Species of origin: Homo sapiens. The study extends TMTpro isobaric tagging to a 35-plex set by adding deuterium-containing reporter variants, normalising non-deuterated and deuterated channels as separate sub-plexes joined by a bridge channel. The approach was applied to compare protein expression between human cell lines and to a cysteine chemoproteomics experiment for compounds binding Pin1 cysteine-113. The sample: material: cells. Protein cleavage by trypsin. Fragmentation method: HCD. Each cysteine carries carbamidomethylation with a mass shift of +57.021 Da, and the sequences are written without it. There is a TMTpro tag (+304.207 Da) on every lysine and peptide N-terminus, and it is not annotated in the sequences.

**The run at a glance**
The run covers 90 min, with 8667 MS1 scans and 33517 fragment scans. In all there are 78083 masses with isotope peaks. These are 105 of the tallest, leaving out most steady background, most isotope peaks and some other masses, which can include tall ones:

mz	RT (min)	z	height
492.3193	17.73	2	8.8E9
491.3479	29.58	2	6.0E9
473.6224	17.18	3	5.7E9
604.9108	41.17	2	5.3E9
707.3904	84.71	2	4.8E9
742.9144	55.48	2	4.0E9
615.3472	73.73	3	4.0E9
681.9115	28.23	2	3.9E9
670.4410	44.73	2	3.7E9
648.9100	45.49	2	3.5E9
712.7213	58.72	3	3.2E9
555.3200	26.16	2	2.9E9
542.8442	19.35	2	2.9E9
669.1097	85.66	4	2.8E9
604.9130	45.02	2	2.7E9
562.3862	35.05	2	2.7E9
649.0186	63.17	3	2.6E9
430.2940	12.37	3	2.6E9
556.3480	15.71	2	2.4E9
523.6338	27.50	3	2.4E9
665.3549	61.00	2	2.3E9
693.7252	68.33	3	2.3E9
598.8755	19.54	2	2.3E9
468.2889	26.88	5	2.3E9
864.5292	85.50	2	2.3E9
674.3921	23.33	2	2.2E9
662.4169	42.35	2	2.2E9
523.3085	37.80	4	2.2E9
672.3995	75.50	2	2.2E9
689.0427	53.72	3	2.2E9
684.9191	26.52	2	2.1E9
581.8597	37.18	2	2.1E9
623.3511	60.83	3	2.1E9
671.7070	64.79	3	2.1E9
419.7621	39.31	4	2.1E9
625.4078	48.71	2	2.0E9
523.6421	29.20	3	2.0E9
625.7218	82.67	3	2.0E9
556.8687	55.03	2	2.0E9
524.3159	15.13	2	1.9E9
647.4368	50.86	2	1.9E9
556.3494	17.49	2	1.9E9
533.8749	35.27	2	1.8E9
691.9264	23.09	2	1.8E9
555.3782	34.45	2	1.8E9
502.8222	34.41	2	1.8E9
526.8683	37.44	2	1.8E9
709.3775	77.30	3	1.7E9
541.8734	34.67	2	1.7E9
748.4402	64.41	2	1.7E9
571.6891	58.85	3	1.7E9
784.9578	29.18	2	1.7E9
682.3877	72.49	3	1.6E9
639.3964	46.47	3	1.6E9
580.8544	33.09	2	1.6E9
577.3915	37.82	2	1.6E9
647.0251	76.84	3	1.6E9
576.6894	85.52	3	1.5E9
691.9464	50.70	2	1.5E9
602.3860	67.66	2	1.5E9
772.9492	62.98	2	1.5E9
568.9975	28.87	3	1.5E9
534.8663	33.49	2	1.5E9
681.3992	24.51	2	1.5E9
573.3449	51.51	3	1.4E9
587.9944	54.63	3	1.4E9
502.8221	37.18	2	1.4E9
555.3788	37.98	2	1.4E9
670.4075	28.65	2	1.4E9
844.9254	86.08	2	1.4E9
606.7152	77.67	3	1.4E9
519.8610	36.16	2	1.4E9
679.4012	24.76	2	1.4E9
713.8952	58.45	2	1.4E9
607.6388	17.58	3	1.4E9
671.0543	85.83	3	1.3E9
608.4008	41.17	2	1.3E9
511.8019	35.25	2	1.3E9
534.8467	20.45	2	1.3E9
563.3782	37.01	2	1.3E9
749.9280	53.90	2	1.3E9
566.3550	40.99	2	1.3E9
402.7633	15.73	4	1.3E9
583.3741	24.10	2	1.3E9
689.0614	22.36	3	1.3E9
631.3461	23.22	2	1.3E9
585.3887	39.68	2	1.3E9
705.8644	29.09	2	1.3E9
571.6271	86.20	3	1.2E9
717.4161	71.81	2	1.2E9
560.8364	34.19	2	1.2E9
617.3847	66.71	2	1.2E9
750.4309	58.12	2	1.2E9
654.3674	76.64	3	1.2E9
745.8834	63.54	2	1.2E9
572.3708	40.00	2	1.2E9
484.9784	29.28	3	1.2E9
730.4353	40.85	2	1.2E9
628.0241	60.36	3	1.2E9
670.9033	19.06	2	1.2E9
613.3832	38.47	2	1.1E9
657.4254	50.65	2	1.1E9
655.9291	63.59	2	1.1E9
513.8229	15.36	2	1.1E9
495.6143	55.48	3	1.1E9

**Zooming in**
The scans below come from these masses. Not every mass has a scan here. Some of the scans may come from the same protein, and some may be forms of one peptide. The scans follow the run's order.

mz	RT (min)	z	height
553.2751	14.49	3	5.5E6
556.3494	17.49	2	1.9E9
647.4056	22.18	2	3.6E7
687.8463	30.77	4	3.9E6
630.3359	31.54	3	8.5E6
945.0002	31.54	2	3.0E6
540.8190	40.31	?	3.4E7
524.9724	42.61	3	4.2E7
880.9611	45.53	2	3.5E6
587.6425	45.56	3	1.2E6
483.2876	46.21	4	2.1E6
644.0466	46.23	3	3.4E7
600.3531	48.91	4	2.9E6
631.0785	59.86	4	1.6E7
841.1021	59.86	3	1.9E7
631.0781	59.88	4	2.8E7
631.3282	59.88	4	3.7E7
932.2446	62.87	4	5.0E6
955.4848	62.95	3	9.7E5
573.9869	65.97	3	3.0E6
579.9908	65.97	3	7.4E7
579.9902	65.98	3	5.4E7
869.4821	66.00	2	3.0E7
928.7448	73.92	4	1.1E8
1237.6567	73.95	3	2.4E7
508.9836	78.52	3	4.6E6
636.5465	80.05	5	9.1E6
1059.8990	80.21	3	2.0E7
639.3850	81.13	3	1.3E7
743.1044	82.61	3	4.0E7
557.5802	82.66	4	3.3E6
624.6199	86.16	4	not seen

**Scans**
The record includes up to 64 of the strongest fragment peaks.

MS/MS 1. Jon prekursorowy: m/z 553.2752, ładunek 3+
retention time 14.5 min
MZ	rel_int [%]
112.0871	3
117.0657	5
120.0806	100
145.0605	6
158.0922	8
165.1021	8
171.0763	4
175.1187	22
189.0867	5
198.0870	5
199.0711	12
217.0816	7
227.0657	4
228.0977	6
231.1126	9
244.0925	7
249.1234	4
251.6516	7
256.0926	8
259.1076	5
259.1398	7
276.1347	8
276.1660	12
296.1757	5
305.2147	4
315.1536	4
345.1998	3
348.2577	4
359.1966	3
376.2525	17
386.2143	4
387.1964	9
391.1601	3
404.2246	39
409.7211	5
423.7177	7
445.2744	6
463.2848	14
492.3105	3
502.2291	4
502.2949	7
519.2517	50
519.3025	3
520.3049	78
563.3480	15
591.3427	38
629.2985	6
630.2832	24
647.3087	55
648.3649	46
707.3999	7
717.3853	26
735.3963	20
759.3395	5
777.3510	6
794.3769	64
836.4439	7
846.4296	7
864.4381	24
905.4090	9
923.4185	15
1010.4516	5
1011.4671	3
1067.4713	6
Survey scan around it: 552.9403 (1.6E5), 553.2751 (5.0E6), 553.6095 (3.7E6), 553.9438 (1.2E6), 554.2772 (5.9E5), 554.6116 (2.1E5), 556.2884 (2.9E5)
What each peak is: 120.0806: Imm-F, 520.3049: b3, 794.3769: y6, 647.3087: y5, 519.2517: y4, 648.3649: b5, 404.2246: y3, 591.3427: b4, 717.3853: b6-H2O, 864.4381: b7, 630.2832: y5-NH3, 175.1187: y1, 735.3963: b6, 376.2525: b1, 923.4185: y7, 563.3480: a4, 463.2848: b2, 276.1660: y2, 199.0711: int. SE-H2O, 387.1964: y3-NH3, 905.4090: y7-H2O, 276.1347: int. FQ, 158.0922: y1-NH3, 502.2949: b3-H2O, 836.4439: a7, 244.0925: int. QD, 217.0816: int. SE, 707.3999: a6, 259.1398: y2-NH3, 846.4296: b7-H2O, 145.0605: int. SG, 445.2744: b2-H2O, 629.2985: y5-H2O, 777.3510: y6-NH3, 1067.4713: y9, 189.0867: int. SE-CO, 1010.4516: y8, 117.0657: int. SG-CO, 348.2577: a1, 386.2143: y3-H2O, 305.2147: whole tag, 502.2291: y4-NH3, 315.1536: y5-H2O 2+, 391.1601: int. FQD, 492.3105: a3, 112.0871: Imm-R-NH3
ID: ASGAGSEFQDQTR
Match probability: 0.99
From: Nucleolar MIF4G domain-containing protein 1 (NOM1, Q5C9Z4)

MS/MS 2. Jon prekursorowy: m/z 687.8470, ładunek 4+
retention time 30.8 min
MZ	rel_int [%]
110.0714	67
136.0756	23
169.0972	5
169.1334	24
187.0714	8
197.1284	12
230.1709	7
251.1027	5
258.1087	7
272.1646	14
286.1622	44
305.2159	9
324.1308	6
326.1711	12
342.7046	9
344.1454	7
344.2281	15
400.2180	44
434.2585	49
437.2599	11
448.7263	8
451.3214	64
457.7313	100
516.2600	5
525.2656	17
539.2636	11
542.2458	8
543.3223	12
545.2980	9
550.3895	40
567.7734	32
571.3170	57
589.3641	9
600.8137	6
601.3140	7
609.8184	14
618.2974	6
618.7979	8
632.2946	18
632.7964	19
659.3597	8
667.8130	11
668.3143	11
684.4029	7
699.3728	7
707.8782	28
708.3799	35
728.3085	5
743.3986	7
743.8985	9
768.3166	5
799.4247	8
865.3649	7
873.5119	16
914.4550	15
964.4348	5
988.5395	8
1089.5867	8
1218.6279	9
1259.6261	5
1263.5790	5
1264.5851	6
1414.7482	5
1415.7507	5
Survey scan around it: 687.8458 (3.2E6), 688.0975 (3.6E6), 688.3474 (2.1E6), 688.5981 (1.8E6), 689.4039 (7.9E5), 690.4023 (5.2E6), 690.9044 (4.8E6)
What each peak is: 457.7313: b5 2+, 110.0714: Imm-H, 451.3214: y1, 571.3170: b2, 434.2585: b1, 286.1622: b2 2+, 400.2180: b4 2+, 550.3895: y2, 708.3799: y10 2+ M+1, 567.7734: b7 2+, 707.8782: y10 2+, 169.1334: int. PV-CO, 136.0756: Imm-Y, 632.7964: b8 2+ M+1, 632.2946: b8 2+, 873.5119: y5, 344.2281: y3 2+, 914.4550: b5, 609.8184: y8 2+, 197.1284: int. PV, 543.3223: a2, 326.1711: int. PVE, 668.3143: b9 2+ M+1, 539.2636: b6 2+, 437.2599: y5 2+, 667.8130: b9 2+, 1218.6279: y8, 342.7046: b3 2+, 305.2159: whole tag, 545.2980: y7 2+, 743.8985: y11 2+ M+1, 1089.5867: y7, 448.7263: b5-H2O 2+, 659.3597: y9 2+, 799.4247: b4, 542.2458: int. PVETD, 988.5395: y6, 187.0714: int. GE, 743.3986: y11 2+, 684.4029: b3, 344.1454: int. LDD, 601.3140: y8-H2O 2+ M+1, 258.1087: int. GEA, 699.3728: y10-NH3 2+, 600.8137: y8-H2O 2+, 1264.5851: b8 M+1, 324.1308: int. GEH, 1415.7507: y10 M+1, 1263.5790: b8, 1414.7482: y10, 169.0972: int. AP
ID: EHLDDYGEAPVETDGEHVK
Match probability: 0.99
From: Ski-like protein (SKIL, P12757)

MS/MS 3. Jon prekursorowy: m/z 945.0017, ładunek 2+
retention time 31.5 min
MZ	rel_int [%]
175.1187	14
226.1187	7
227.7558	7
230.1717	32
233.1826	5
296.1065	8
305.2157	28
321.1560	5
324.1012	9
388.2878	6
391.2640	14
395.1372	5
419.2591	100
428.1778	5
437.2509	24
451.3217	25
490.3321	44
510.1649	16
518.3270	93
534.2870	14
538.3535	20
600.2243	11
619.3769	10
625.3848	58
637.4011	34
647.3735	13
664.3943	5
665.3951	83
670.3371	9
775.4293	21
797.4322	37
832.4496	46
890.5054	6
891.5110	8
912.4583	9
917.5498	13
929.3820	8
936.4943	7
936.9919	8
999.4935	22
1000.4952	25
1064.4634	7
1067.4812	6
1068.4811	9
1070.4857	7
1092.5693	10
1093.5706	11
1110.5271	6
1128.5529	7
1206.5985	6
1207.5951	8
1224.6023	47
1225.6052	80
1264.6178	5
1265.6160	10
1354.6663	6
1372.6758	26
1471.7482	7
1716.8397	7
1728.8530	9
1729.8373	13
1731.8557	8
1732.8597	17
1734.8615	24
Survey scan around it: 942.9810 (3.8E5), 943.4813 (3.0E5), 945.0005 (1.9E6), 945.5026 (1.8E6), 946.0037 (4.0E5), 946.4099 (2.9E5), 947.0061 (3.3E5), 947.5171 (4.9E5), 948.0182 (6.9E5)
What each peak is: 419.2591: b1, 518.3270: b2, 665.3951: b3, 625.3848: y3, 1224.6023: y9, 490.3321: a2, 797.4322: y5, 637.4011: a3, 305.2157: whole tag, 451.3217: y1, 1000.4952: y7 M+1, 999.4935: y7, 538.3535: y2, 391.2640: a1, 1093.5706: b7 M+1, 600.2243: int. PQSDGD, 1092.5693: b7, 912.4583: y6, 936.9919: precursor-NH3 2+ M+1, 1207.5951: y9-H2O M+1, 226.1187: int. PQ, 936.4943: precursor-NH3 2+, 1206.5985: y9-H2O, 1110.5271: y8-NH3, 890.5054: b5, 1264.6178: b9, 428.1778: int. PQSD
ID: NVFPQSDGDSSK
Match probability: 0.99
From: Heat shock 70 kDa protein 4L (HSPA4L, O95757)

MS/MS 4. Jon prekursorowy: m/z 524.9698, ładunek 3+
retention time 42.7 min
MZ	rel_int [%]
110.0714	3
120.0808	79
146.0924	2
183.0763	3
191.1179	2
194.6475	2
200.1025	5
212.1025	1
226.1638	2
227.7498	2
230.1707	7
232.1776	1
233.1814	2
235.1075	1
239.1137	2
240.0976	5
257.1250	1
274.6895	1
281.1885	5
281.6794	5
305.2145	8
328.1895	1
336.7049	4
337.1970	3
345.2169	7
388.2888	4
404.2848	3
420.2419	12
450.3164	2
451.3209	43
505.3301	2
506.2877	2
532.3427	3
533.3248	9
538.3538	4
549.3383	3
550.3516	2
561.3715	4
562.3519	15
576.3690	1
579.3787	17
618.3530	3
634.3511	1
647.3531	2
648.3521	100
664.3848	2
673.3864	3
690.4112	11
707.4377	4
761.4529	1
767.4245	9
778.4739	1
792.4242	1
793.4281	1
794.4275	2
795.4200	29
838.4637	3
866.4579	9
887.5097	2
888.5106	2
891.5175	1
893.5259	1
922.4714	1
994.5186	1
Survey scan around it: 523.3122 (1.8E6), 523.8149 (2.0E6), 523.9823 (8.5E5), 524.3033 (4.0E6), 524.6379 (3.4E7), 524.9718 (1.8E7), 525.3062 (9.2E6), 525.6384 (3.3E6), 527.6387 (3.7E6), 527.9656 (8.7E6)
What each peak is: 648.3521: b3, 120.0808: Imm-F, 451.3209: y1, 795.4200: b4, 579.3787: y2, 562.3519: y2-NH3, 420.2419: b1, 690.4112: y3-NH3, 767.4245: a4, 533.3248: b2, 866.4579: b5, 305.2145: whole tag, 281.6794: y2-NH3 2+, 200.1025: int. AQ, 707.4377: y3, 561.3715: y2-H2O, 838.4637: a5, 226.1638: y1 2+, 505.3301: a2, 994.5186: b6, 778.4739: y4, 257.1250: int. QQ, 761.4529: y4-NH3
ID: DLDFAQQK
Match probability: 0.99
From: SURP and G-patch domain-containing protein 2 (SUGP2, Q8IX01)

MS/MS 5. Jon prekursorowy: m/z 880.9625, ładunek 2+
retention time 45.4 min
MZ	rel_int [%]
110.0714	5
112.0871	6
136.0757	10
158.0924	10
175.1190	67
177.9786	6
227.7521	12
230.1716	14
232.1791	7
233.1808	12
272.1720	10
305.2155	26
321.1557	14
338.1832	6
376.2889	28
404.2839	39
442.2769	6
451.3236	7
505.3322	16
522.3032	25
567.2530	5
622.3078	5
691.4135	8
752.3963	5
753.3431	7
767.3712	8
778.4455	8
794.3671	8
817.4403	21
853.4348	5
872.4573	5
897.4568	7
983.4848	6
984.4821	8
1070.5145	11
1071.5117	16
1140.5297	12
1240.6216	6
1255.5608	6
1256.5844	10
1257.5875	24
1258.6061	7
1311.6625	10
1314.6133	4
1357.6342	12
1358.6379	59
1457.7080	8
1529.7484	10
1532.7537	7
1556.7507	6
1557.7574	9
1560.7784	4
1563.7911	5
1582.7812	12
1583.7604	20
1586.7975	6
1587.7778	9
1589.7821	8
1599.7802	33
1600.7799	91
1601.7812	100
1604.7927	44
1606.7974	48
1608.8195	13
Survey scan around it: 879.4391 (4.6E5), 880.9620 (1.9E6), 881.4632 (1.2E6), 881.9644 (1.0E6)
What each peak is: 175.1190: y1, 404.2839: b1, 376.2889: a1, 305.2155: whole tag, 522.3032: y4, 505.3322: b2, 321.1557: y2-NH3, 1357.6342: y12, 1070.5145: y10, 158.0924: y1-NH3, 1256.5844: y11, 136.0757: Imm-Y, 778.4455: b4, 691.4135: b3, 983.4848: y9, 1586.7975: b12, 112.0871: Imm-R-NH3, 338.1832: y2, 752.3963: y6, 872.4573: precursor-NH3 2+
ID: VTWSSGSTEAIYR
Match probability: 0.99
From: SH3 and PX domain-containing protein 2B (SH3PXD2B, A1X283)
Likely also present: SDDMIETVYNDR, charge 2, m/z 881.42; its peaks: 567.2530: y4, 753.3431: b4, 767.3712: y6, 1255.5608: y10

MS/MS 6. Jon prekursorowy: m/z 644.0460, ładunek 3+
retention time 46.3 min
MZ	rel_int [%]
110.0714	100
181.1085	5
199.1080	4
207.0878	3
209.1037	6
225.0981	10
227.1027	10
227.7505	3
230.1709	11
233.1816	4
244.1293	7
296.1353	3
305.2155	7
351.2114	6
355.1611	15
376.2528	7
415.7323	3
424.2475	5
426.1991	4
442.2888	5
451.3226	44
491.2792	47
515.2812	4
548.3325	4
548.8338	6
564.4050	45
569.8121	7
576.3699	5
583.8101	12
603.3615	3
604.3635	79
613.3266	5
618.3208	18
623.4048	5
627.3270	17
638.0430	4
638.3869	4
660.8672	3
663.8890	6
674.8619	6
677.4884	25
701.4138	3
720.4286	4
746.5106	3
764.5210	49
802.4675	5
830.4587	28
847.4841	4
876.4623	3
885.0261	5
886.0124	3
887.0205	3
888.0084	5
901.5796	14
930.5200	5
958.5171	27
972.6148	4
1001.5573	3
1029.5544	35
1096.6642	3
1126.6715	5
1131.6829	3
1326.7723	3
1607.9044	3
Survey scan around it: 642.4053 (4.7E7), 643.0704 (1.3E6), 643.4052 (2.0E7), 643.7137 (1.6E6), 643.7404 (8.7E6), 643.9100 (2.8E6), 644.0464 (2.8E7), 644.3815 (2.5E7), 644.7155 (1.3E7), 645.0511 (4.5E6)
What each peak is: 110.0714: Imm-H, 604.3635: b3, 764.5210: y4, 491.2792: b2, 564.4050: y2, 451.3226: y1, 1029.5544: b7, 830.4587: b5, 958.5171: b6, 677.4884: y3, 618.3208: b9-H2O 2+, 627.3270: b9 2+, 355.1611: int. PEQ, 901.5796: y5, 583.8101: b8 2+, 227.1027: int. PE, 225.0981: int. HS, 305.2155: whole tag, 376.2528: b1, 674.8619: b10-H2O 2+, 209.1037: int. AH, 663.8890: y9 2+, 576.3699: a3, 181.1085: int. AH-CO, 442.2888: y5-H2O 2+, 802.4675: a5, 930.5200: a6, 972.6148: y6, 426.1991: int. PEQA, 638.0430: precursor-H2O 3+, 199.1080: int. PE-CO, 720.4286: y10 2+, 207.0878: int. HS-H2O, 1001.5573: a7, 1326.7723: y9, 296.1353: int. AHS, 701.4138: b4, 746.5106: y4-H2O
ID: ADLPEQAHSIIK
Match probability: 0.99
From: Apoptotic protease-activating factor 1 (APAF1, O14727)

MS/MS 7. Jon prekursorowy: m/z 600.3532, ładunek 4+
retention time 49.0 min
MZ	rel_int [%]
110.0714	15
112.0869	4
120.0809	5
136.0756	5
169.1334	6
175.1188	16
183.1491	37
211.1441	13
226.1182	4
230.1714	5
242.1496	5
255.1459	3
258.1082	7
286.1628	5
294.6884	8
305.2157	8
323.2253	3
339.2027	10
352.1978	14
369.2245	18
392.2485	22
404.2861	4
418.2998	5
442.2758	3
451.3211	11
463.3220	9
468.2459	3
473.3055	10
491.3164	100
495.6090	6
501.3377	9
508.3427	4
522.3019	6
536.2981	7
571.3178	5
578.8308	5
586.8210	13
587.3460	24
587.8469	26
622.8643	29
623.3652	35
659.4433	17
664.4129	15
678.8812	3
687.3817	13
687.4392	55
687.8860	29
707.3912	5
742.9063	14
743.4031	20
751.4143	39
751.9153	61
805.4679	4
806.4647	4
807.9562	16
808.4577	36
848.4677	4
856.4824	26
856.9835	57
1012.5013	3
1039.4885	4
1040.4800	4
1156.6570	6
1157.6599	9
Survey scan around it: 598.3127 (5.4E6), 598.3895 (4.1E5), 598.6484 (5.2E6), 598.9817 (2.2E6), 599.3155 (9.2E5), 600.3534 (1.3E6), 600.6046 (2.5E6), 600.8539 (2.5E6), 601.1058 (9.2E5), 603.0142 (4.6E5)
What each peak is: 491.3164: b2, 751.9153: y13 2+ M+1, 687.4392: b4, 751.4143: y13 2+, 183.1491: int. PL-CO, 623.3652: y11 2+ M+1, 622.8643: y11 2+, 856.4824: y15 2+, 587.8469: y10 2+ M+1, 587.3460: y10 2+, 392.2485: b1, 743.4031: y13-NH3 2+ M+1, 369.2245: y3, 659.4433: a4, 175.1188: y1, 807.9562: y14 2+, 664.4129: y6, 742.9063: y13-NH3 2+, 352.1978: y3-NH3, 211.1441: int. PL, 687.3817: y12 2+, 473.3055: b2-H2O, 339.2027: int. PLQ, 463.3220: a2, 1157.6599: y10-NH3 M+1, 305.2157: whole tag, 258.1082: int. QE, 1156.6570: y10-NH3, 242.1496: int. LQ, 578.8308: y10-NH3 2+, 226.1182: int. PQ, 112.0869: Imm-R-NH3, 255.1459: y2-NH3, 468.2459: int. PLQE
ID: SVPVPLQEAPQQRPVVPPR
Match probability: 0.99
From: SH3 and PX domain-containing protein 2B (SH3PXD2B, A1X283)

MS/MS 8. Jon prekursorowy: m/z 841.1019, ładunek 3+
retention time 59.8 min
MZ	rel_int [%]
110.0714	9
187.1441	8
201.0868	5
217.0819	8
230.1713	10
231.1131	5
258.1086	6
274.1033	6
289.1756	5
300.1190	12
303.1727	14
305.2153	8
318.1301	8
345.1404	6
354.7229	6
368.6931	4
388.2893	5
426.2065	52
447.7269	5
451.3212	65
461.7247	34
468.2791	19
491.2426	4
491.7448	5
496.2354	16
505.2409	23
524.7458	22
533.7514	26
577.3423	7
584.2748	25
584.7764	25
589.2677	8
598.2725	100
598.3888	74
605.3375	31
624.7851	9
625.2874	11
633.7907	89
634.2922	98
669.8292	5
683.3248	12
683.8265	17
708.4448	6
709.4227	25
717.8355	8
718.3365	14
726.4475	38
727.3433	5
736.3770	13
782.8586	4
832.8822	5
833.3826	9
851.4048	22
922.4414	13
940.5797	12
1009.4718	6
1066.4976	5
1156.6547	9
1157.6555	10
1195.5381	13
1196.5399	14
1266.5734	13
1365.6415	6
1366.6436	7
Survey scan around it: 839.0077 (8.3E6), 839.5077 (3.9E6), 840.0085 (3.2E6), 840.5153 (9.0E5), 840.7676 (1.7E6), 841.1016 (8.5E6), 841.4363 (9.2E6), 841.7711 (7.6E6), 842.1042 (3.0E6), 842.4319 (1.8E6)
What each peak is: 598.2725: b8 2+, 634.2922: b9 2+ M+1, 633.7907: b9 2+, 598.3888: y2, 451.3212: y1, 426.2065: b4 2+, 726.4475: y3, 461.7247: b5 2+, 605.3375: b2, 533.7514: b7 2+, 709.4227: y3-NH3, 505.2409: b6 2+, 851.4048: b4, 524.7458: b7-H2O 2+, 468.2791: b1, 683.8265: b10 2+ M+1, 496.2354: b6-H2O 2+, 718.3365: b11-H2O 2+ M+1, 1196.5399: b8 M+1, 303.1727: b2 2+, 736.3770: b3, 1195.5381: b8, 1266.5734: b9, 922.4414: b5, 300.1190: int. SET-H2O, 683.3248: b10 2+, 940.5797: y5, 625.2874: b9-H2O 2+ M+1, 1157.6555: y7 M+1, 624.7851: b9-H2O 2+, 1156.6547: y7, 833.3826: b13-H2O 2+ M+1, 110.0714: Imm-H, 318.1301: int. SET, 305.2153: whole tag, 717.8355: b11-H2O 2+, 589.2677: b8-H2O 2+, 217.0819: int. SE, 1366.6436: b10 M+1, 577.3423: a2, 1009.4718: b6, 345.1404: int. ASGE, 274.1033: int. DAS, 1365.6415: b10, 258.1086: int. GEA, 201.0868: int. EA, 832.8822: b13-H2O 2+, 1066.4976: b7, 368.6931: b3 2+
ID: YHMDASGEAVSETLQFK
Match probability: 0.99
From: SURP and G-patch domain-containing protein 2 (SUGP2, Q8IX01)

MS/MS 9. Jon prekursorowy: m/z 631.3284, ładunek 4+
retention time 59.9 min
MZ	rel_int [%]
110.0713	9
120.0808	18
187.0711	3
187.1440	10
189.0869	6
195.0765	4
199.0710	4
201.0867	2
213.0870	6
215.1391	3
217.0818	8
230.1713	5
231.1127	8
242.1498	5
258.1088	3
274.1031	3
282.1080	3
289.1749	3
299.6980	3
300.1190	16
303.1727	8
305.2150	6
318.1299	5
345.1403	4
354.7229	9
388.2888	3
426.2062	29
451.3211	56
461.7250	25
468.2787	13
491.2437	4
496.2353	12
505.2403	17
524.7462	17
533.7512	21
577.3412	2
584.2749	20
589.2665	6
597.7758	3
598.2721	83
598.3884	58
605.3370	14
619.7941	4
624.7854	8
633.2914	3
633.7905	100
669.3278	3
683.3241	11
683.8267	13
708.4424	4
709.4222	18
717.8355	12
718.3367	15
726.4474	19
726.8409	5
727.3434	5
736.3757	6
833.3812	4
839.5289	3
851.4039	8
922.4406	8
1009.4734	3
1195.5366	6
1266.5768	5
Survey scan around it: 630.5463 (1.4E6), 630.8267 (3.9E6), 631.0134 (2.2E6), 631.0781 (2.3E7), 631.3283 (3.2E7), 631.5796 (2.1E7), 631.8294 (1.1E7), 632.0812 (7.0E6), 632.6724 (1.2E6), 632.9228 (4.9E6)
What each peak is: 633.7905: b9 2+, 598.2721: b8 2+, 598.3884: y2, 451.3211: y1, 426.2062: b4 2+, 461.7250: b5 2+, 533.7512: b7 2+, 726.4474: y3, 120.0808: Imm-F, 709.4222: y3-NH3, 505.2403: b6 2+, 524.7462: b7-H2O 2+, 300.1190: int. SET-H2O, 718.3367: b11-H2O 2+ M+1, 605.3370: b2, 468.2787: b1, 683.8267: b10 2+ M+1, 496.2353: b6-H2O 2+, 717.8355: b11-H2O 2+, 683.3241: b10 2+, 187.1440: int. TL-CO, 110.0713: Imm-H, 217.0818: int. SE, 851.4039: b4, 303.1727: b2 2+, 624.7854: b9-H2O 2+, 922.4406: b5, 589.2665: b8-H2O 2+, 736.3757: b3, 305.2150: whole tag, 189.0869: int. SE-CO, 1195.5366: b8, 1266.5768: b9, 727.3434: b11 2+ M+1, 242.1498: int. LQ, 726.8409: b11 2+, 318.1299: int. SET, 345.1403: int. ASGE, 199.0710: int. SE-H2O, 839.5289: y4, 1009.4734: b6, 258.1088: int. GEA, 274.1031: int. DAS, 215.1391: int. TL, 299.6980: y2 2+, 187.0711: int. DA, 201.0867: int. EA, 577.3412: a2
ID: YHMDASGEAVSETLQFK selected as M+1
Match probability: 0.99
From: SURP and G-patch domain-containing protein 2 (SUGP2, Q8IX01)

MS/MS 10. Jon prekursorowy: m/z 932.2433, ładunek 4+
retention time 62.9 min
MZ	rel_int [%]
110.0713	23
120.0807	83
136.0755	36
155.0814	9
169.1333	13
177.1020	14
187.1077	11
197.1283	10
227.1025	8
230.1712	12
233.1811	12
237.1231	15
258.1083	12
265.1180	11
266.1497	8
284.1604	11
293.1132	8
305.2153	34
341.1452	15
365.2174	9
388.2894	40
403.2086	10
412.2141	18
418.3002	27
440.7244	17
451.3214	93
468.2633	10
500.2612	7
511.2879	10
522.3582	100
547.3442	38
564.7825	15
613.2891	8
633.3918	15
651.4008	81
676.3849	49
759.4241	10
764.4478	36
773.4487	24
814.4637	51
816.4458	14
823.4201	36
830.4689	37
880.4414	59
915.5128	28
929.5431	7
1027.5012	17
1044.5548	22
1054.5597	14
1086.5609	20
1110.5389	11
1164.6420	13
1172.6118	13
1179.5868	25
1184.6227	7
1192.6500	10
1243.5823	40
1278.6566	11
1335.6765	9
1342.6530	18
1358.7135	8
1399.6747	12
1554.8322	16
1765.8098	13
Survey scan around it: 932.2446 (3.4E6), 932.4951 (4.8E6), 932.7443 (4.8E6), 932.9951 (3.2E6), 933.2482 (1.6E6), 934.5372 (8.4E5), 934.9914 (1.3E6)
What each peak is: 522.3582: y2, 451.3214: y1, 120.0807: Imm-F, 651.4008: y3, 880.4414: b5, 814.4637: y4, 676.3849: b3, 1243.5823: b8, 547.3442: b2, 136.0755: Imm-Y, 823.4201: b4, 305.2153: whole tag, 915.5128: y5, 418.3002: b1, 1179.5868: b8-CH4SO, 773.4487: int. PENK, 1044.5548: y6, 1086.5609: b14 2+, 1342.6530: b9, 1027.5012: b6, 1554.8322: y11, 341.1452: int. PEN, 237.1231: int. TY-CO, 633.3918: y3-H2O, 816.4458: b5-CH4SO, 169.1333: int. PV-CO, 1172.6118: y7, 1399.6747: b10, 258.1083: int. QE, 284.1604: int. PVS, 1278.6566: b9-CH4SO, 265.1180: int. TY, 187.1077: int. VS, 1110.5389: b7-H2O, 1192.6500: y16 2+, 759.4241: b4-CH4SO, 197.1283: int. PV, 511.2879: int. PVSVQ, 155.0814: int. GP, 1335.6765: b10-CH4SO, 266.1497: int. PVS-H2O, 1358.7135: y9, 293.1132: int. YE, 227.1025: int. PE, 1184.6227: b16 2+
ID: LEEM(ox)GFTDVGPENKPVSVQETYEAK
Match probability: 0.99
From: Septin-10 (SEPTIN10, Q9P0V9)

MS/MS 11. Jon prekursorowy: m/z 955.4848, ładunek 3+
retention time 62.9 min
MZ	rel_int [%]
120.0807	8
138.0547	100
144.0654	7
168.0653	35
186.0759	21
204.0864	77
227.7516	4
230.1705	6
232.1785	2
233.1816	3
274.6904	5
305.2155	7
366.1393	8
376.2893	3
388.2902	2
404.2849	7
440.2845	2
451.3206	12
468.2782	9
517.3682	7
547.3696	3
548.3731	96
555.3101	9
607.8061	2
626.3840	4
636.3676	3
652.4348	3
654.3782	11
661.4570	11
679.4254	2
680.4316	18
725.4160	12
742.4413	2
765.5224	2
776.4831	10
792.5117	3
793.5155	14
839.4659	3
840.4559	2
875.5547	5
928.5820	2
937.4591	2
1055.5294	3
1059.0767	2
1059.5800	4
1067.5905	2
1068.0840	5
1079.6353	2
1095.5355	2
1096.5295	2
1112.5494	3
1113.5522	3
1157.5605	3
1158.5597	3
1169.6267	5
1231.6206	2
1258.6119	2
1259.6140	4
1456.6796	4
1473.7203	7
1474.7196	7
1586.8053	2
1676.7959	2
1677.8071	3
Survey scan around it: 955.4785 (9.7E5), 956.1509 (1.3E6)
What each peak is: none
ID: no peptide assigned

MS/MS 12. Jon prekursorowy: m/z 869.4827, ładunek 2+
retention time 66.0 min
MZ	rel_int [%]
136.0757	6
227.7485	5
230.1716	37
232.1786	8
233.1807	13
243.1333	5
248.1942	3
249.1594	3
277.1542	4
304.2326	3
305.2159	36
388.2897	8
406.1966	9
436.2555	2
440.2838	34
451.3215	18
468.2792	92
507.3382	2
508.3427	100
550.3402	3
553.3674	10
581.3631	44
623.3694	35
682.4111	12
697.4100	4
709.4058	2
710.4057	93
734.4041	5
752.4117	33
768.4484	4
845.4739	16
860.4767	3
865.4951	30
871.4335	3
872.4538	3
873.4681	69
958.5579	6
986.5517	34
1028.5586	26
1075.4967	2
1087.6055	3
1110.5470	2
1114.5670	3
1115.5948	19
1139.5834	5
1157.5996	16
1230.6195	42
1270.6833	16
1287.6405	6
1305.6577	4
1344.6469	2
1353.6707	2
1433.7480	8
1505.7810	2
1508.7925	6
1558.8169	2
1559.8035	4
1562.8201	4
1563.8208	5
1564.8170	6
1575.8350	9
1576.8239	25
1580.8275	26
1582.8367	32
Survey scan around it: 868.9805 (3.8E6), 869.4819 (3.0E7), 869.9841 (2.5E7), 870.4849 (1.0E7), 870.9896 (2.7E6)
What each peak is: 508.3427: y2, 710.4057: b3, 468.2792: b1, 873.4681: b4, 581.3631: b2, 1230.6195: b7, 305.2159: whole tag, 623.3694: y3, 986.5517: b5, 440.2838: a1, 752.4117: y4, 865.4951: y5, 1028.5586: y6, 1115.5948: b6, 451.3215: y1, 845.4739: a4, 1270.6833: y8, 1157.5996: y7, 682.4111: a3, 553.3674: a2, 406.1966: int. LEY, 136.0757: Imm-Y, 1287.6405: b8, 958.5579: a5, 734.4041: y4-H2O, 243.1333: int. LE, 1139.5834: y7-H2O, 277.1542: int. YL, 860.4767: precursor-H2O 2+, 249.1594: int. YL-CO, 1087.6055: a6
ID: YLEYLEDGK
Match probability: 0.99
From: WD repeat-containing protein 26 (WDR26, Q9H7D7)

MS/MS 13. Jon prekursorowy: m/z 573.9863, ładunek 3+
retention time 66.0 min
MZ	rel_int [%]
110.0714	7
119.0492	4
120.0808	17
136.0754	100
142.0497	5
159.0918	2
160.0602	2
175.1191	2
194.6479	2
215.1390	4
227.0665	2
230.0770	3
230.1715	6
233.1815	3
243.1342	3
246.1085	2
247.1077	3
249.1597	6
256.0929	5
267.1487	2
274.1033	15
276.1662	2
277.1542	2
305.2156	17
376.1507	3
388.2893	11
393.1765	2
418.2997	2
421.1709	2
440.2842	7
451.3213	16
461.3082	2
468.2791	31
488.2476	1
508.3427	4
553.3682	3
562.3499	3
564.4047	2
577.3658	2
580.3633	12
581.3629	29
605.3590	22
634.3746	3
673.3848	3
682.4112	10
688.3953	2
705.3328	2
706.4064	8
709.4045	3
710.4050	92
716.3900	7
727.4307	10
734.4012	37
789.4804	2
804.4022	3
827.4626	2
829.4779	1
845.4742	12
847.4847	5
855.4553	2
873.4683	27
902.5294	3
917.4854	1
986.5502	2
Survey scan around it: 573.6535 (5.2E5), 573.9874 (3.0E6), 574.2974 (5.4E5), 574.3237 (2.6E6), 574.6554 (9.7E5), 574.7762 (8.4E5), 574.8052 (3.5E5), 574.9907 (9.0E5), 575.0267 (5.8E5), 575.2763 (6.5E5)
Relative to scan 12, the neutral mass is about 18.01 Da lighter. The peaks in common include scan 12's b1, b2, b3, b4, b5, y1 and y2. Shifted by that mass: scan 12's y3 to 605.3590, y4 to 734.4012, y5 to 847.4847.
What each peak is: 136.0754: Imm-Y, 710.4050: b3, 734.4012: y4, 468.2791: b1, 581.3629: b2, 873.4683: b4, 605.3590: y3, 305.2156: whole tag, 451.3213: y1, 845.4742: a4, 682.4112: a3, 440.2842: a1, 716.3900: y4-H2O, 249.1597: int. YL-CO, 847.4847: y5, 215.1390: int. LE-CO, 508.3427: y2, 243.1342: int. LE, 553.3682: a2, 855.4553: b4-H2O, 227.0665: int. ED(-h2o), 277.1542: int. YL, 986.5502: b5, 829.4779: y5-H2O
ID: YLEYLED(-h2o)GK
Match probability: 0.85
Could also be: none of these (prob. 0.15)
From: WD repeat-containing protein 26 (WDR26, Q9H7D7)

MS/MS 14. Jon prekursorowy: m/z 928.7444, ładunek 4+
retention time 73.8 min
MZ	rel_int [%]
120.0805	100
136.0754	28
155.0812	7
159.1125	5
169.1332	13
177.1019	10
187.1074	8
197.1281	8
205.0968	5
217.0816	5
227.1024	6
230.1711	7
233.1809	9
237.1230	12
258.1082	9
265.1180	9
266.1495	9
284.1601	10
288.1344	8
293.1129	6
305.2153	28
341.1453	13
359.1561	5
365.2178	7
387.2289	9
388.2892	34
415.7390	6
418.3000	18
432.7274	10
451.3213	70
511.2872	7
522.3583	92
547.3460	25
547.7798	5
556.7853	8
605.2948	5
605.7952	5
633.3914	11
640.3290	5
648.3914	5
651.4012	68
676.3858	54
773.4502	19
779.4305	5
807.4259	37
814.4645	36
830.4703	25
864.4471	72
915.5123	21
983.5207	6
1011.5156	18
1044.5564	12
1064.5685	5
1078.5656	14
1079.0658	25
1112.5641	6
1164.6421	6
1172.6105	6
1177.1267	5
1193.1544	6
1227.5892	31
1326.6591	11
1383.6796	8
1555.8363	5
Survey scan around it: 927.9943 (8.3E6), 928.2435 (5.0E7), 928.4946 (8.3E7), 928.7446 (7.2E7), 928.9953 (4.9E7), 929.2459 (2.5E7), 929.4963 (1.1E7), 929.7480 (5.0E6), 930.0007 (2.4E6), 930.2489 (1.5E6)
What each peak is: 120.0805: Imm-F, 522.3583: y2, 864.4471: b5, 451.3213: y1, 651.4012: y3, 676.3858: b3, 807.4259: b4, 814.4645: y4, 1227.5892: b8, 305.2153: whole tag, 136.0754: Imm-Y, 547.3460: b2, 1079.0658: b14 2+ M+1, 915.5123: y5, 773.4502: int. PENK, 1011.5156: b6, 418.3000: b1, 1078.5656: b14 2+, 341.1453: int. PEN, 169.1332: int. PV-CO, 237.1230: int. TY-CO, 1044.5564: y6, 633.3914: y3-H2O, 1326.6591: b9, 177.1019: int. GF-CO, 284.1601: int. PVS, 265.1180: int. TY, 258.1082: int. QE, 266.1495: int. PVS-H2O, 187.1074: int. VS, 197.1281: int. PV, 1383.6796: b10, 511.2872: int. PVSVQ, 155.0812: int. GP, 293.1129: int. YE, 227.1024: int. PE, 983.5207: a6, 1112.5641: b7, 1172.6105: y7, 779.4305: a4, 217.0816: int. TD, 359.1561: int. QET, 648.3914: a3, 640.3290: int. PVSVQE, 159.1125: int. VS-CO, 205.0968: int. GF
ID: LEEMGFTDVGPENKPVSVQETYEAK selected as M+2
Match probability: 0.85
Could also be: LEEMGFTDVGPEN(deam)KPVSVQETYEAK selected as M+1 (prob. 0.10)
A deamidated peptide is hard to tell from a heavier isotope of the unmodified one.
From: Septin-10 (SEPTIN10, Q9P0V9)

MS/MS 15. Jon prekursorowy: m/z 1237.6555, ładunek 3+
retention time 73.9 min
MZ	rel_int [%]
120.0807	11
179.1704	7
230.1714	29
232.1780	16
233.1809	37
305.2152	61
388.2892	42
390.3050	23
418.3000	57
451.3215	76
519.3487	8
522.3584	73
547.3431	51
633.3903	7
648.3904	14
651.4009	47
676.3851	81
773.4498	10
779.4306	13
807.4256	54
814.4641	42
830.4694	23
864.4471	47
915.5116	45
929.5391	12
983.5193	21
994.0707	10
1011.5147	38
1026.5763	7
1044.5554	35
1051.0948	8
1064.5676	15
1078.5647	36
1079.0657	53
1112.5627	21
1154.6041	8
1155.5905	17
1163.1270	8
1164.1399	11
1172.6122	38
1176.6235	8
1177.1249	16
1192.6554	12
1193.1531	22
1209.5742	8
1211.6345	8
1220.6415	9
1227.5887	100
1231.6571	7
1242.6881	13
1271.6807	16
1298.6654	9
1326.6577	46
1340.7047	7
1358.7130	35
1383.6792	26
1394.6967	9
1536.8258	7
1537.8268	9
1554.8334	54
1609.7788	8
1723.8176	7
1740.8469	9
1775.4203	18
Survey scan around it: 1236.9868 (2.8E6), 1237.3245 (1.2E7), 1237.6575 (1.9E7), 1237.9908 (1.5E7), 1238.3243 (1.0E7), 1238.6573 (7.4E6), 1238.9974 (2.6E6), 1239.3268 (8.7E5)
What each peak is: 1227.5887: b8, 676.3851: b3, 451.3215: y1, 522.3584: y2, 305.2152: whole tag, 418.3000: b1, 1554.8334: y11, 807.4256: b4, 1079.0657: b14 2+ M+1, 547.3431: b2, 651.4009: y3, 864.4471: b5, 1326.6577: b9, 915.5116: y5, 814.4641: y4, 1172.6122: y7, 1011.5147: b6, 1078.5647: b14 2+, 1358.7130: y9, 1044.5554: y6, 1383.6792: b10, 390.3050: a1, 1193.1531: y16 2+ M+1, 1112.5627: b7, 983.5193: a6, 1155.5905: y7-NH3, 1177.1249: b16 2+ M+1, 1271.6807: y8, 648.3904: a3, 779.4306: a4, 1192.6554: y16 2+, 1164.1399: y15 2+, 120.0807: Imm-F, 994.0707: y12 2+, 773.4498: int. PENK, 1298.6654: a9, 1537.8268: y11-H2O M+1, 1154.6041: y7-H2O, 1211.6345: b17-NH3 2+, 519.3487: a2, 1176.6235: b16 2+, 1051.0948: y13 2+, 1609.7788: b12, 1209.5742: b8-H2O, 1723.8176: b13, 1340.7047: y9-H2O, 1231.6571: precursor-NH3 3+, 1536.8258: y11-H2O, 633.3903: y3-H2O
ID: LEEMGFTDVGPENKPVSVQETYEAK selected as M+1
Match probability: 0.98
From: Septin-10 (SEPTIN10, Q9P0V9)

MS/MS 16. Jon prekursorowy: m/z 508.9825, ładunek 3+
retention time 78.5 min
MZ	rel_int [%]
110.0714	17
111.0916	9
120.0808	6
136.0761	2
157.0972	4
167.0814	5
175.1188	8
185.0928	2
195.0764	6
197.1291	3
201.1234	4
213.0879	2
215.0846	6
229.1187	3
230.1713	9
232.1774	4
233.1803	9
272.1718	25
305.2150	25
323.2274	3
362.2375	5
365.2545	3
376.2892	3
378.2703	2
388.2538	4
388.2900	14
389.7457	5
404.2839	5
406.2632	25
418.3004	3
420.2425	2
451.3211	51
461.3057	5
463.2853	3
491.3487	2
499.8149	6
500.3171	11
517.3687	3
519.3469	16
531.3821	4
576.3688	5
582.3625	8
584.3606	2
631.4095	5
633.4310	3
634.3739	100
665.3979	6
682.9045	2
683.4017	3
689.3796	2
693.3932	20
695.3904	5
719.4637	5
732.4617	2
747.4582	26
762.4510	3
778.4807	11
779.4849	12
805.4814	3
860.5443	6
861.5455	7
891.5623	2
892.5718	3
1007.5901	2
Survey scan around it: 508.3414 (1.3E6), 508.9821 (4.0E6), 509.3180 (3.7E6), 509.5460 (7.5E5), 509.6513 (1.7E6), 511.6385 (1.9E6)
What each peak is: 634.3739: b3, 451.3211: y1, 747.4582: b4, 305.2150: whole tag, 406.2632: b1, 519.3469: b2, 778.4807: y4, 582.3625: y2, 215.0846: int. T(-h2o)M, 665.3979: y3, 860.5443: b5, 389.7457: y4 2+, 719.4637: a4, 201.1234: int. LD-CO, 229.1187: int. LD, 197.1291: int. LT(-h2o), 491.3487: a2, 378.2703: a1, 891.5623: y5
ID: TLDLLT(-h2o)MK
Match probability: 0.90
From: Septin-10 (SEPTIN10, Q9P0V9)

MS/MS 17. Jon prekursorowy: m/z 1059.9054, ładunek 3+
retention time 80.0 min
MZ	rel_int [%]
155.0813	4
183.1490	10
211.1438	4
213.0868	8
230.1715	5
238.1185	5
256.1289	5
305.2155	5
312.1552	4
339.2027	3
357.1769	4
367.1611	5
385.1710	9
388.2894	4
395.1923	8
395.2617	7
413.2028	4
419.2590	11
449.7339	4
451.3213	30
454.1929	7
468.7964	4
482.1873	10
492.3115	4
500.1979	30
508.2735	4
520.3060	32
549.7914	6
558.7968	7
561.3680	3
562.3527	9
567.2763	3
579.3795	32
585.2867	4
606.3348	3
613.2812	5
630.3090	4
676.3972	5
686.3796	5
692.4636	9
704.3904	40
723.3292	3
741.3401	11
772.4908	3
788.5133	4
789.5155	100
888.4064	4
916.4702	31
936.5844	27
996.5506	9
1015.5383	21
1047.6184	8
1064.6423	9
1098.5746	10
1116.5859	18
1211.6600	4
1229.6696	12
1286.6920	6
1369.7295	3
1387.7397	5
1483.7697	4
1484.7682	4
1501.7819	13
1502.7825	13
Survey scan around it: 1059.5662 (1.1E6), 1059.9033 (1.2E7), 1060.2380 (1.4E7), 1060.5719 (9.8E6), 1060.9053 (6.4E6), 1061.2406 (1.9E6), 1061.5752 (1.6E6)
What each peak is: 789.5155: y4, 704.3904: b4, 520.3060: b2, 579.3795: y2, 916.4702: b6, 451.3213: y1, 500.1979: int. PGTED, 936.5844: y5, 1015.5383: b7, 1116.5859: b8, 1502.7825: b12 M+1, 1501.7819: b12, 1229.6696: b9, 419.2590: b1, 183.1490: int. PI-CO, 1098.5746: b8-H2O, 692.4636: y3, 1064.6423: y6, 562.3527: y2-NH3, 385.1710: int. PGTE, 1047.6184: y6-NH3, 213.0868: int. PD, 395.2617: y4 2+, 1286.6920: b10, 686.3796: b4-H2O, 256.1289: int. PGT, 305.2155: whole tag, 613.2812: int. PGTEDI, 1387.7397: b11, 676.3972: a4, 238.1185: int. PGT-H2O, 211.1438: int. PI, 492.3115: a2, 1484.7682: b12-NH3, 155.0813: int. PG, 1211.6600: b9-H2O, 312.1552: int. PDV, 1483.7697: b12-H2O, 413.2028: int. PDVT, 468.7964: y5 2+, 357.1769: int. DIQ, 561.3680: y2-H2O, 772.4908: y4-NH3, 339.2027: int. PIQ, 1369.7295: b11-H2O
ID: NTPSPDVTLGTNPGTEDIQFPIQK
Match probability: 0.99
From: SURP and G-patch domain-containing protein 2 (SUGP2, Q8IX01)

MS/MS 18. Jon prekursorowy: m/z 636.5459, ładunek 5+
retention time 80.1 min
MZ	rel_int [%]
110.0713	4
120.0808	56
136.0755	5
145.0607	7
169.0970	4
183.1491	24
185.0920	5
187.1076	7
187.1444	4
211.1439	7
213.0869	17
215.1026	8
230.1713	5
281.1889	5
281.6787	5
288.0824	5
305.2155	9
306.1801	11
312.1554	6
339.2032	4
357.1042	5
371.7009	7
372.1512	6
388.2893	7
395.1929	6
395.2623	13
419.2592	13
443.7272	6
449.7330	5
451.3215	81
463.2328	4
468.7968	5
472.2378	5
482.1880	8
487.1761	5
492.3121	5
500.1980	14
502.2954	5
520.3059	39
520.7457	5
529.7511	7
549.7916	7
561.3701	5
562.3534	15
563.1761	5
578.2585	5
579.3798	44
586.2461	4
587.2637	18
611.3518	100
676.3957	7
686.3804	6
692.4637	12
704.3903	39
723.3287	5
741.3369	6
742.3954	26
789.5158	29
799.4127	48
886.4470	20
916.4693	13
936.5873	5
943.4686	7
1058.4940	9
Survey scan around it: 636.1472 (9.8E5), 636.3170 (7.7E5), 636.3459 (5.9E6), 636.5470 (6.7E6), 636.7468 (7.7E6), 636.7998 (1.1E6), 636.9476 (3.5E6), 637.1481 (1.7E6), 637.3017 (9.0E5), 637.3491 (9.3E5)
What each peak is: 451.3215: y1, 120.0808: Imm-F, 579.3798: y2, 704.3903: b4, 520.3059: b2, 789.5158: y4, 183.1491: int. PI-CO, 213.0869: int. PD, 562.3534: y2-NH3, 500.1980: int. PGTED, 395.2623: y4 2+, 419.2592: b1, 916.4693: b6, 692.4637: y3, 305.2155: whole tag, 215.1026: int. DV, 211.1439: int. PI, 676.3957: a4, 187.1076: int. DV-CO, 312.1554: int. PDV, 686.3804: b4-H2O, 492.3121: a2, 936.5873: y5, 185.0920: int. PS, 502.2954: b2-H2O, 468.7968: y5 2+, 281.6787: y2-NH3 2+, 561.3701: y2-H2O, 339.2032: int. PIQ
ID: NTPSPDVTLGTNPGTEDIQFPIQK selected as M+1
Match probability: 0.85
Could also be: none of these (prob. 0.15)
From: SURP and G-patch domain-containing protein 2 (SUGP2, Q8IX01)

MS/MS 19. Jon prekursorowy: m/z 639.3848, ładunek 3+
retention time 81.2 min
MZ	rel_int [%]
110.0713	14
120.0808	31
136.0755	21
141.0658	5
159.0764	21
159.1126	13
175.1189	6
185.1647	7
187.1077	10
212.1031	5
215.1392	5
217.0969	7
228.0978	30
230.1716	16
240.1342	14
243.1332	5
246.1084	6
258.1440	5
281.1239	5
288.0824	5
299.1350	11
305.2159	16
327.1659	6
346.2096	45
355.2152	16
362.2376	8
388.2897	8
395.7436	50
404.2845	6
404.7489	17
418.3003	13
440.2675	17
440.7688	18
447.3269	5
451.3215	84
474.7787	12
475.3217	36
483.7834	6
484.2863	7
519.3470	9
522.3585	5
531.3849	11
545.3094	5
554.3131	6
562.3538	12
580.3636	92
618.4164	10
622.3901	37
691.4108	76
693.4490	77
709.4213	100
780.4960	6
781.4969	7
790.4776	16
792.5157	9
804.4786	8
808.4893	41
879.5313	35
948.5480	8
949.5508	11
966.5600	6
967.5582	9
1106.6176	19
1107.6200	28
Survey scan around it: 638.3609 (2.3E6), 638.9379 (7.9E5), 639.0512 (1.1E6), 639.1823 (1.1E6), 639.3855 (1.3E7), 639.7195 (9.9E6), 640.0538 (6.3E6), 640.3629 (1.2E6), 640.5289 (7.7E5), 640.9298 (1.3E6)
What each peak is: 709.4213: b4, 580.3636: y2, 451.3215: y1, 693.4490: y3, 691.4108: b4-H2O, 808.4893: b5, 622.3901: b3, 475.3217: b2, 879.5313: b6, 120.0808: Imm-F, 228.0978: int. SAS-H2O, 159.0764: int. AS, 1106.6176: b9-H2O, 305.2159: whole tag, 790.4776: b5-H2O, 240.1342: int. SVA-H2O, 159.1126: int. SV-CO, 562.3538: y2-H2O, 187.1077: int. SV, 792.5157: y4, 362.2376: b1, 948.5480: b7-H2O, 780.4960: a5, 966.5600: b7, 246.1084: int. SAS, 141.0658: int. AS-H2O, 215.1392: int. IE-CO, 447.3269: a2, 243.1332: int. IE, 258.1440: int. SVA
ID: GIFSVASASVIEK
Match probability: 0.99
From: Heat shock 70 kDa protein 4L (HSPA4L, O95757)

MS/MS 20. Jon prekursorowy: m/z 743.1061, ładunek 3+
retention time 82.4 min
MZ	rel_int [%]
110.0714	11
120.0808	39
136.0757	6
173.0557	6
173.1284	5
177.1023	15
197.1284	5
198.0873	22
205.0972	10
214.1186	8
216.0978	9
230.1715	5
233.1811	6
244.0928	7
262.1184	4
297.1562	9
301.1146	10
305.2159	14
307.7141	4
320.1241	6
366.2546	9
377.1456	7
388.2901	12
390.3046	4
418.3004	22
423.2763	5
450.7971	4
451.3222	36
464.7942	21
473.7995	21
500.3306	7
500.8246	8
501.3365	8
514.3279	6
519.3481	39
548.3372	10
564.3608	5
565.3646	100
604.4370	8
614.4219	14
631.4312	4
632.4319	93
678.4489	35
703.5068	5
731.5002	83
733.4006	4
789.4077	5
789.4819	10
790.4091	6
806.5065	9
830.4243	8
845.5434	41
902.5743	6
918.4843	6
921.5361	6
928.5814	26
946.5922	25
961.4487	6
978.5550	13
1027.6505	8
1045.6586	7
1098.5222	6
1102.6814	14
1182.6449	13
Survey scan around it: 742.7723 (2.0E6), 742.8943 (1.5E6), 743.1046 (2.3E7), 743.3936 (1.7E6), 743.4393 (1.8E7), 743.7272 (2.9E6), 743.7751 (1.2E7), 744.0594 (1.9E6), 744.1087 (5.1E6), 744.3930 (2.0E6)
What each peak is: 565.3646: y2, 632.4319: b3, 731.5002: b4, 845.5434: b5, 519.3481: b2, 120.0808: Imm-F, 451.3222: y1, 678.4489: y3, 928.5814: b6-H2O, 946.5922: b6, 418.3004: b1, 198.0873: int. NT-H2O, 177.1023: int. GF-CO, 614.4219: b3-H2O, 305.2159: whole tag, 1102.6814: b8, 978.5550: y6, 1182.6449: y8, 548.3372: y2-NH3, 789.4819: y4-NH3, 205.0972: int. GF, 301.1146: int. GDQ, 806.5065: y4, 216.0978: int. NT, 1027.6505: b7-H2O, 501.3365: b2-H2O, 214.1186: int. VN, 604.4370: a3, 244.0928: int. DQ, 1045.6586: b7, 377.1456: int. GFGD, 921.5361: y5, 320.1241: int. FGD, 173.0557: int. GD, 703.5068: a4, 262.1184: int. GFG, 390.3046: a1
ID: LTIVNTVGFGDQINK
Match probability: 0.99
From: Septin-10 (SEPTIN10, Q9P0V9)

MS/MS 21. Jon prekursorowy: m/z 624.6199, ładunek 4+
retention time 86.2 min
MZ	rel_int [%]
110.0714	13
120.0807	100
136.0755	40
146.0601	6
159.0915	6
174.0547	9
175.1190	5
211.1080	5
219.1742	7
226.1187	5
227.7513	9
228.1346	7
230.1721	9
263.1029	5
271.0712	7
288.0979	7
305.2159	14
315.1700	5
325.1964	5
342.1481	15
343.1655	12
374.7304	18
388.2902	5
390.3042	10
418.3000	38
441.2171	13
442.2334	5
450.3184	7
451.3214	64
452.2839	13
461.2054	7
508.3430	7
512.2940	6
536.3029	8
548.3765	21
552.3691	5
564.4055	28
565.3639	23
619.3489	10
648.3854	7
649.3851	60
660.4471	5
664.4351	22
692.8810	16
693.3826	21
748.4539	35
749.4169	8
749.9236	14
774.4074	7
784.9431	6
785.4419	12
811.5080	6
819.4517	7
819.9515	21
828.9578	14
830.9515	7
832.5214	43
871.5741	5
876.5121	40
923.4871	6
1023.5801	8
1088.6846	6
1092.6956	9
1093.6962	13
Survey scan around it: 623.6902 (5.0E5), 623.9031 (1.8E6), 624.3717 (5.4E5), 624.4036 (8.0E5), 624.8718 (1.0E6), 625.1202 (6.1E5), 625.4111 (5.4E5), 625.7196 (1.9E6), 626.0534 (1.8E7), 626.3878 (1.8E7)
What each peak is: none
ID: no peptide assigned

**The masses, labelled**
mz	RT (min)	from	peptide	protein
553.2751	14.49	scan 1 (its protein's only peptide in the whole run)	ASGAGSEFQDQTR	NOM1 (rests on one peptide)
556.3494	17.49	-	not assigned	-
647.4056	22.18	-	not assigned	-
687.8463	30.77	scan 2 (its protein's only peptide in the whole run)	EHLDDYGEAPVETDGEHVK	SKIL (rests on one peptide)
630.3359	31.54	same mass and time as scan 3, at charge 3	NVFPQSDGDSSK	HSPA4L
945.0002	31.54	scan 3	NVFPQSDGDSSK	HSPA4L
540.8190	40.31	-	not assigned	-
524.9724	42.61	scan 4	DLDFAQQK	SUGP2
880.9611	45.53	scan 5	VTWSSGSTEAIYR	SH3PXD2B
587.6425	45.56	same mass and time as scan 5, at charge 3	VTWSSGSTEAIYR	SH3PXD2B
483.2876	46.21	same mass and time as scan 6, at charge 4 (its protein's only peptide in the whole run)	ADLPEQAHSIIK	APAF1 (rests on one peptide)
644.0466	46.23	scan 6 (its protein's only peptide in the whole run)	ADLPEQAHSIIK	APAF1 (rests on one peptide)
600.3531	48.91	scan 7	SVPVPLQEAPQQRPVVPPR	SH3PXD2B
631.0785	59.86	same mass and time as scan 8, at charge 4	YHMDASGEAVSETLQFK	SUGP2
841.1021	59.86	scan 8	YHMDASGEAVSETLQFK	SUGP2
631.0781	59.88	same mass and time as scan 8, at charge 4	YHMDASGEAVSETLQFK	SUGP2
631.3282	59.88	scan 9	YHMDASGEAVSETLQFK selected as M+1	SUGP2
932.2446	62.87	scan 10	LEEM(ox)GFTDVGPENKPVSVQETYEAK	SEPTIN10
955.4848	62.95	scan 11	not assigned	-
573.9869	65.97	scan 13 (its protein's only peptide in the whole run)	YLEYLED(-h2o)GK	WDR26 (rests on one peptide)
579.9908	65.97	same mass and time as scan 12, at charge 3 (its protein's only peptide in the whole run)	YLEYLEDGK	WDR26 (rests on one peptide)
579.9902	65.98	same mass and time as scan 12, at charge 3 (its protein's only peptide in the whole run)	YLEYLEDGK	WDR26 (rests on one peptide)
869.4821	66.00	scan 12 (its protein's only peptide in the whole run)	YLEYLEDGK	WDR26 (rests on one peptide)
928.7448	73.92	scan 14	LEEMGFTDVGPENKPVSVQETYEAK selected as M+2	SEPTIN10
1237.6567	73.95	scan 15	LEEMGFTDVGPENKPVSVQETYEAK selected as M+1	SEPTIN10
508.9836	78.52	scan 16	TLDLLT(-h2o)MK	SEPTIN10
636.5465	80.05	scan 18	NTPSPDVTLGTNPGTEDIQFPIQK selected as M+1	SUGP2
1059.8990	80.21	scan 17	NTPSPDVTLGTNPGTEDIQFPIQK	SUGP2
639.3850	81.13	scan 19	GIFSVASASVIEK	HSPA4L
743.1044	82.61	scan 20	LTIVNTVGFGDQINK	SEPTIN10
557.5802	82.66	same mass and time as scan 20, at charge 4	LTIVNTVGFGDQINK	SEPTIN10
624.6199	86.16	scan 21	not assigned	-

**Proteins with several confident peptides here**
- Scans 3 and 19: 2 peptides of Heat shock 70 kDa protein 4L (HSPA4L, O95757). These scans cover residues 466-477 and 488-500 of its 839 residues.
- Scans 4, 8, 9, 17 and 18: 3 peptides of SURP and G-patch domain-containing protein 2 (SUGP2, Q8IX01). These scans cover residues 22-38, 274-297 and 1001-1008 of its 1082 residues.
- Scans 5 and 7: 2 peptides of SH3 and PX domain-containing protein 2B (SH3PXD2B, A1X283). These scans cover residues 31-43 and 742-760 of its 911 residues.
- Scans 10, 14, 15, 16 and 20: 3 peptides of Septin-10 (SEPTIN10, Q9P0V9). These scans cover residues 121-135, 188-195 and 327-351 of its 454 residues.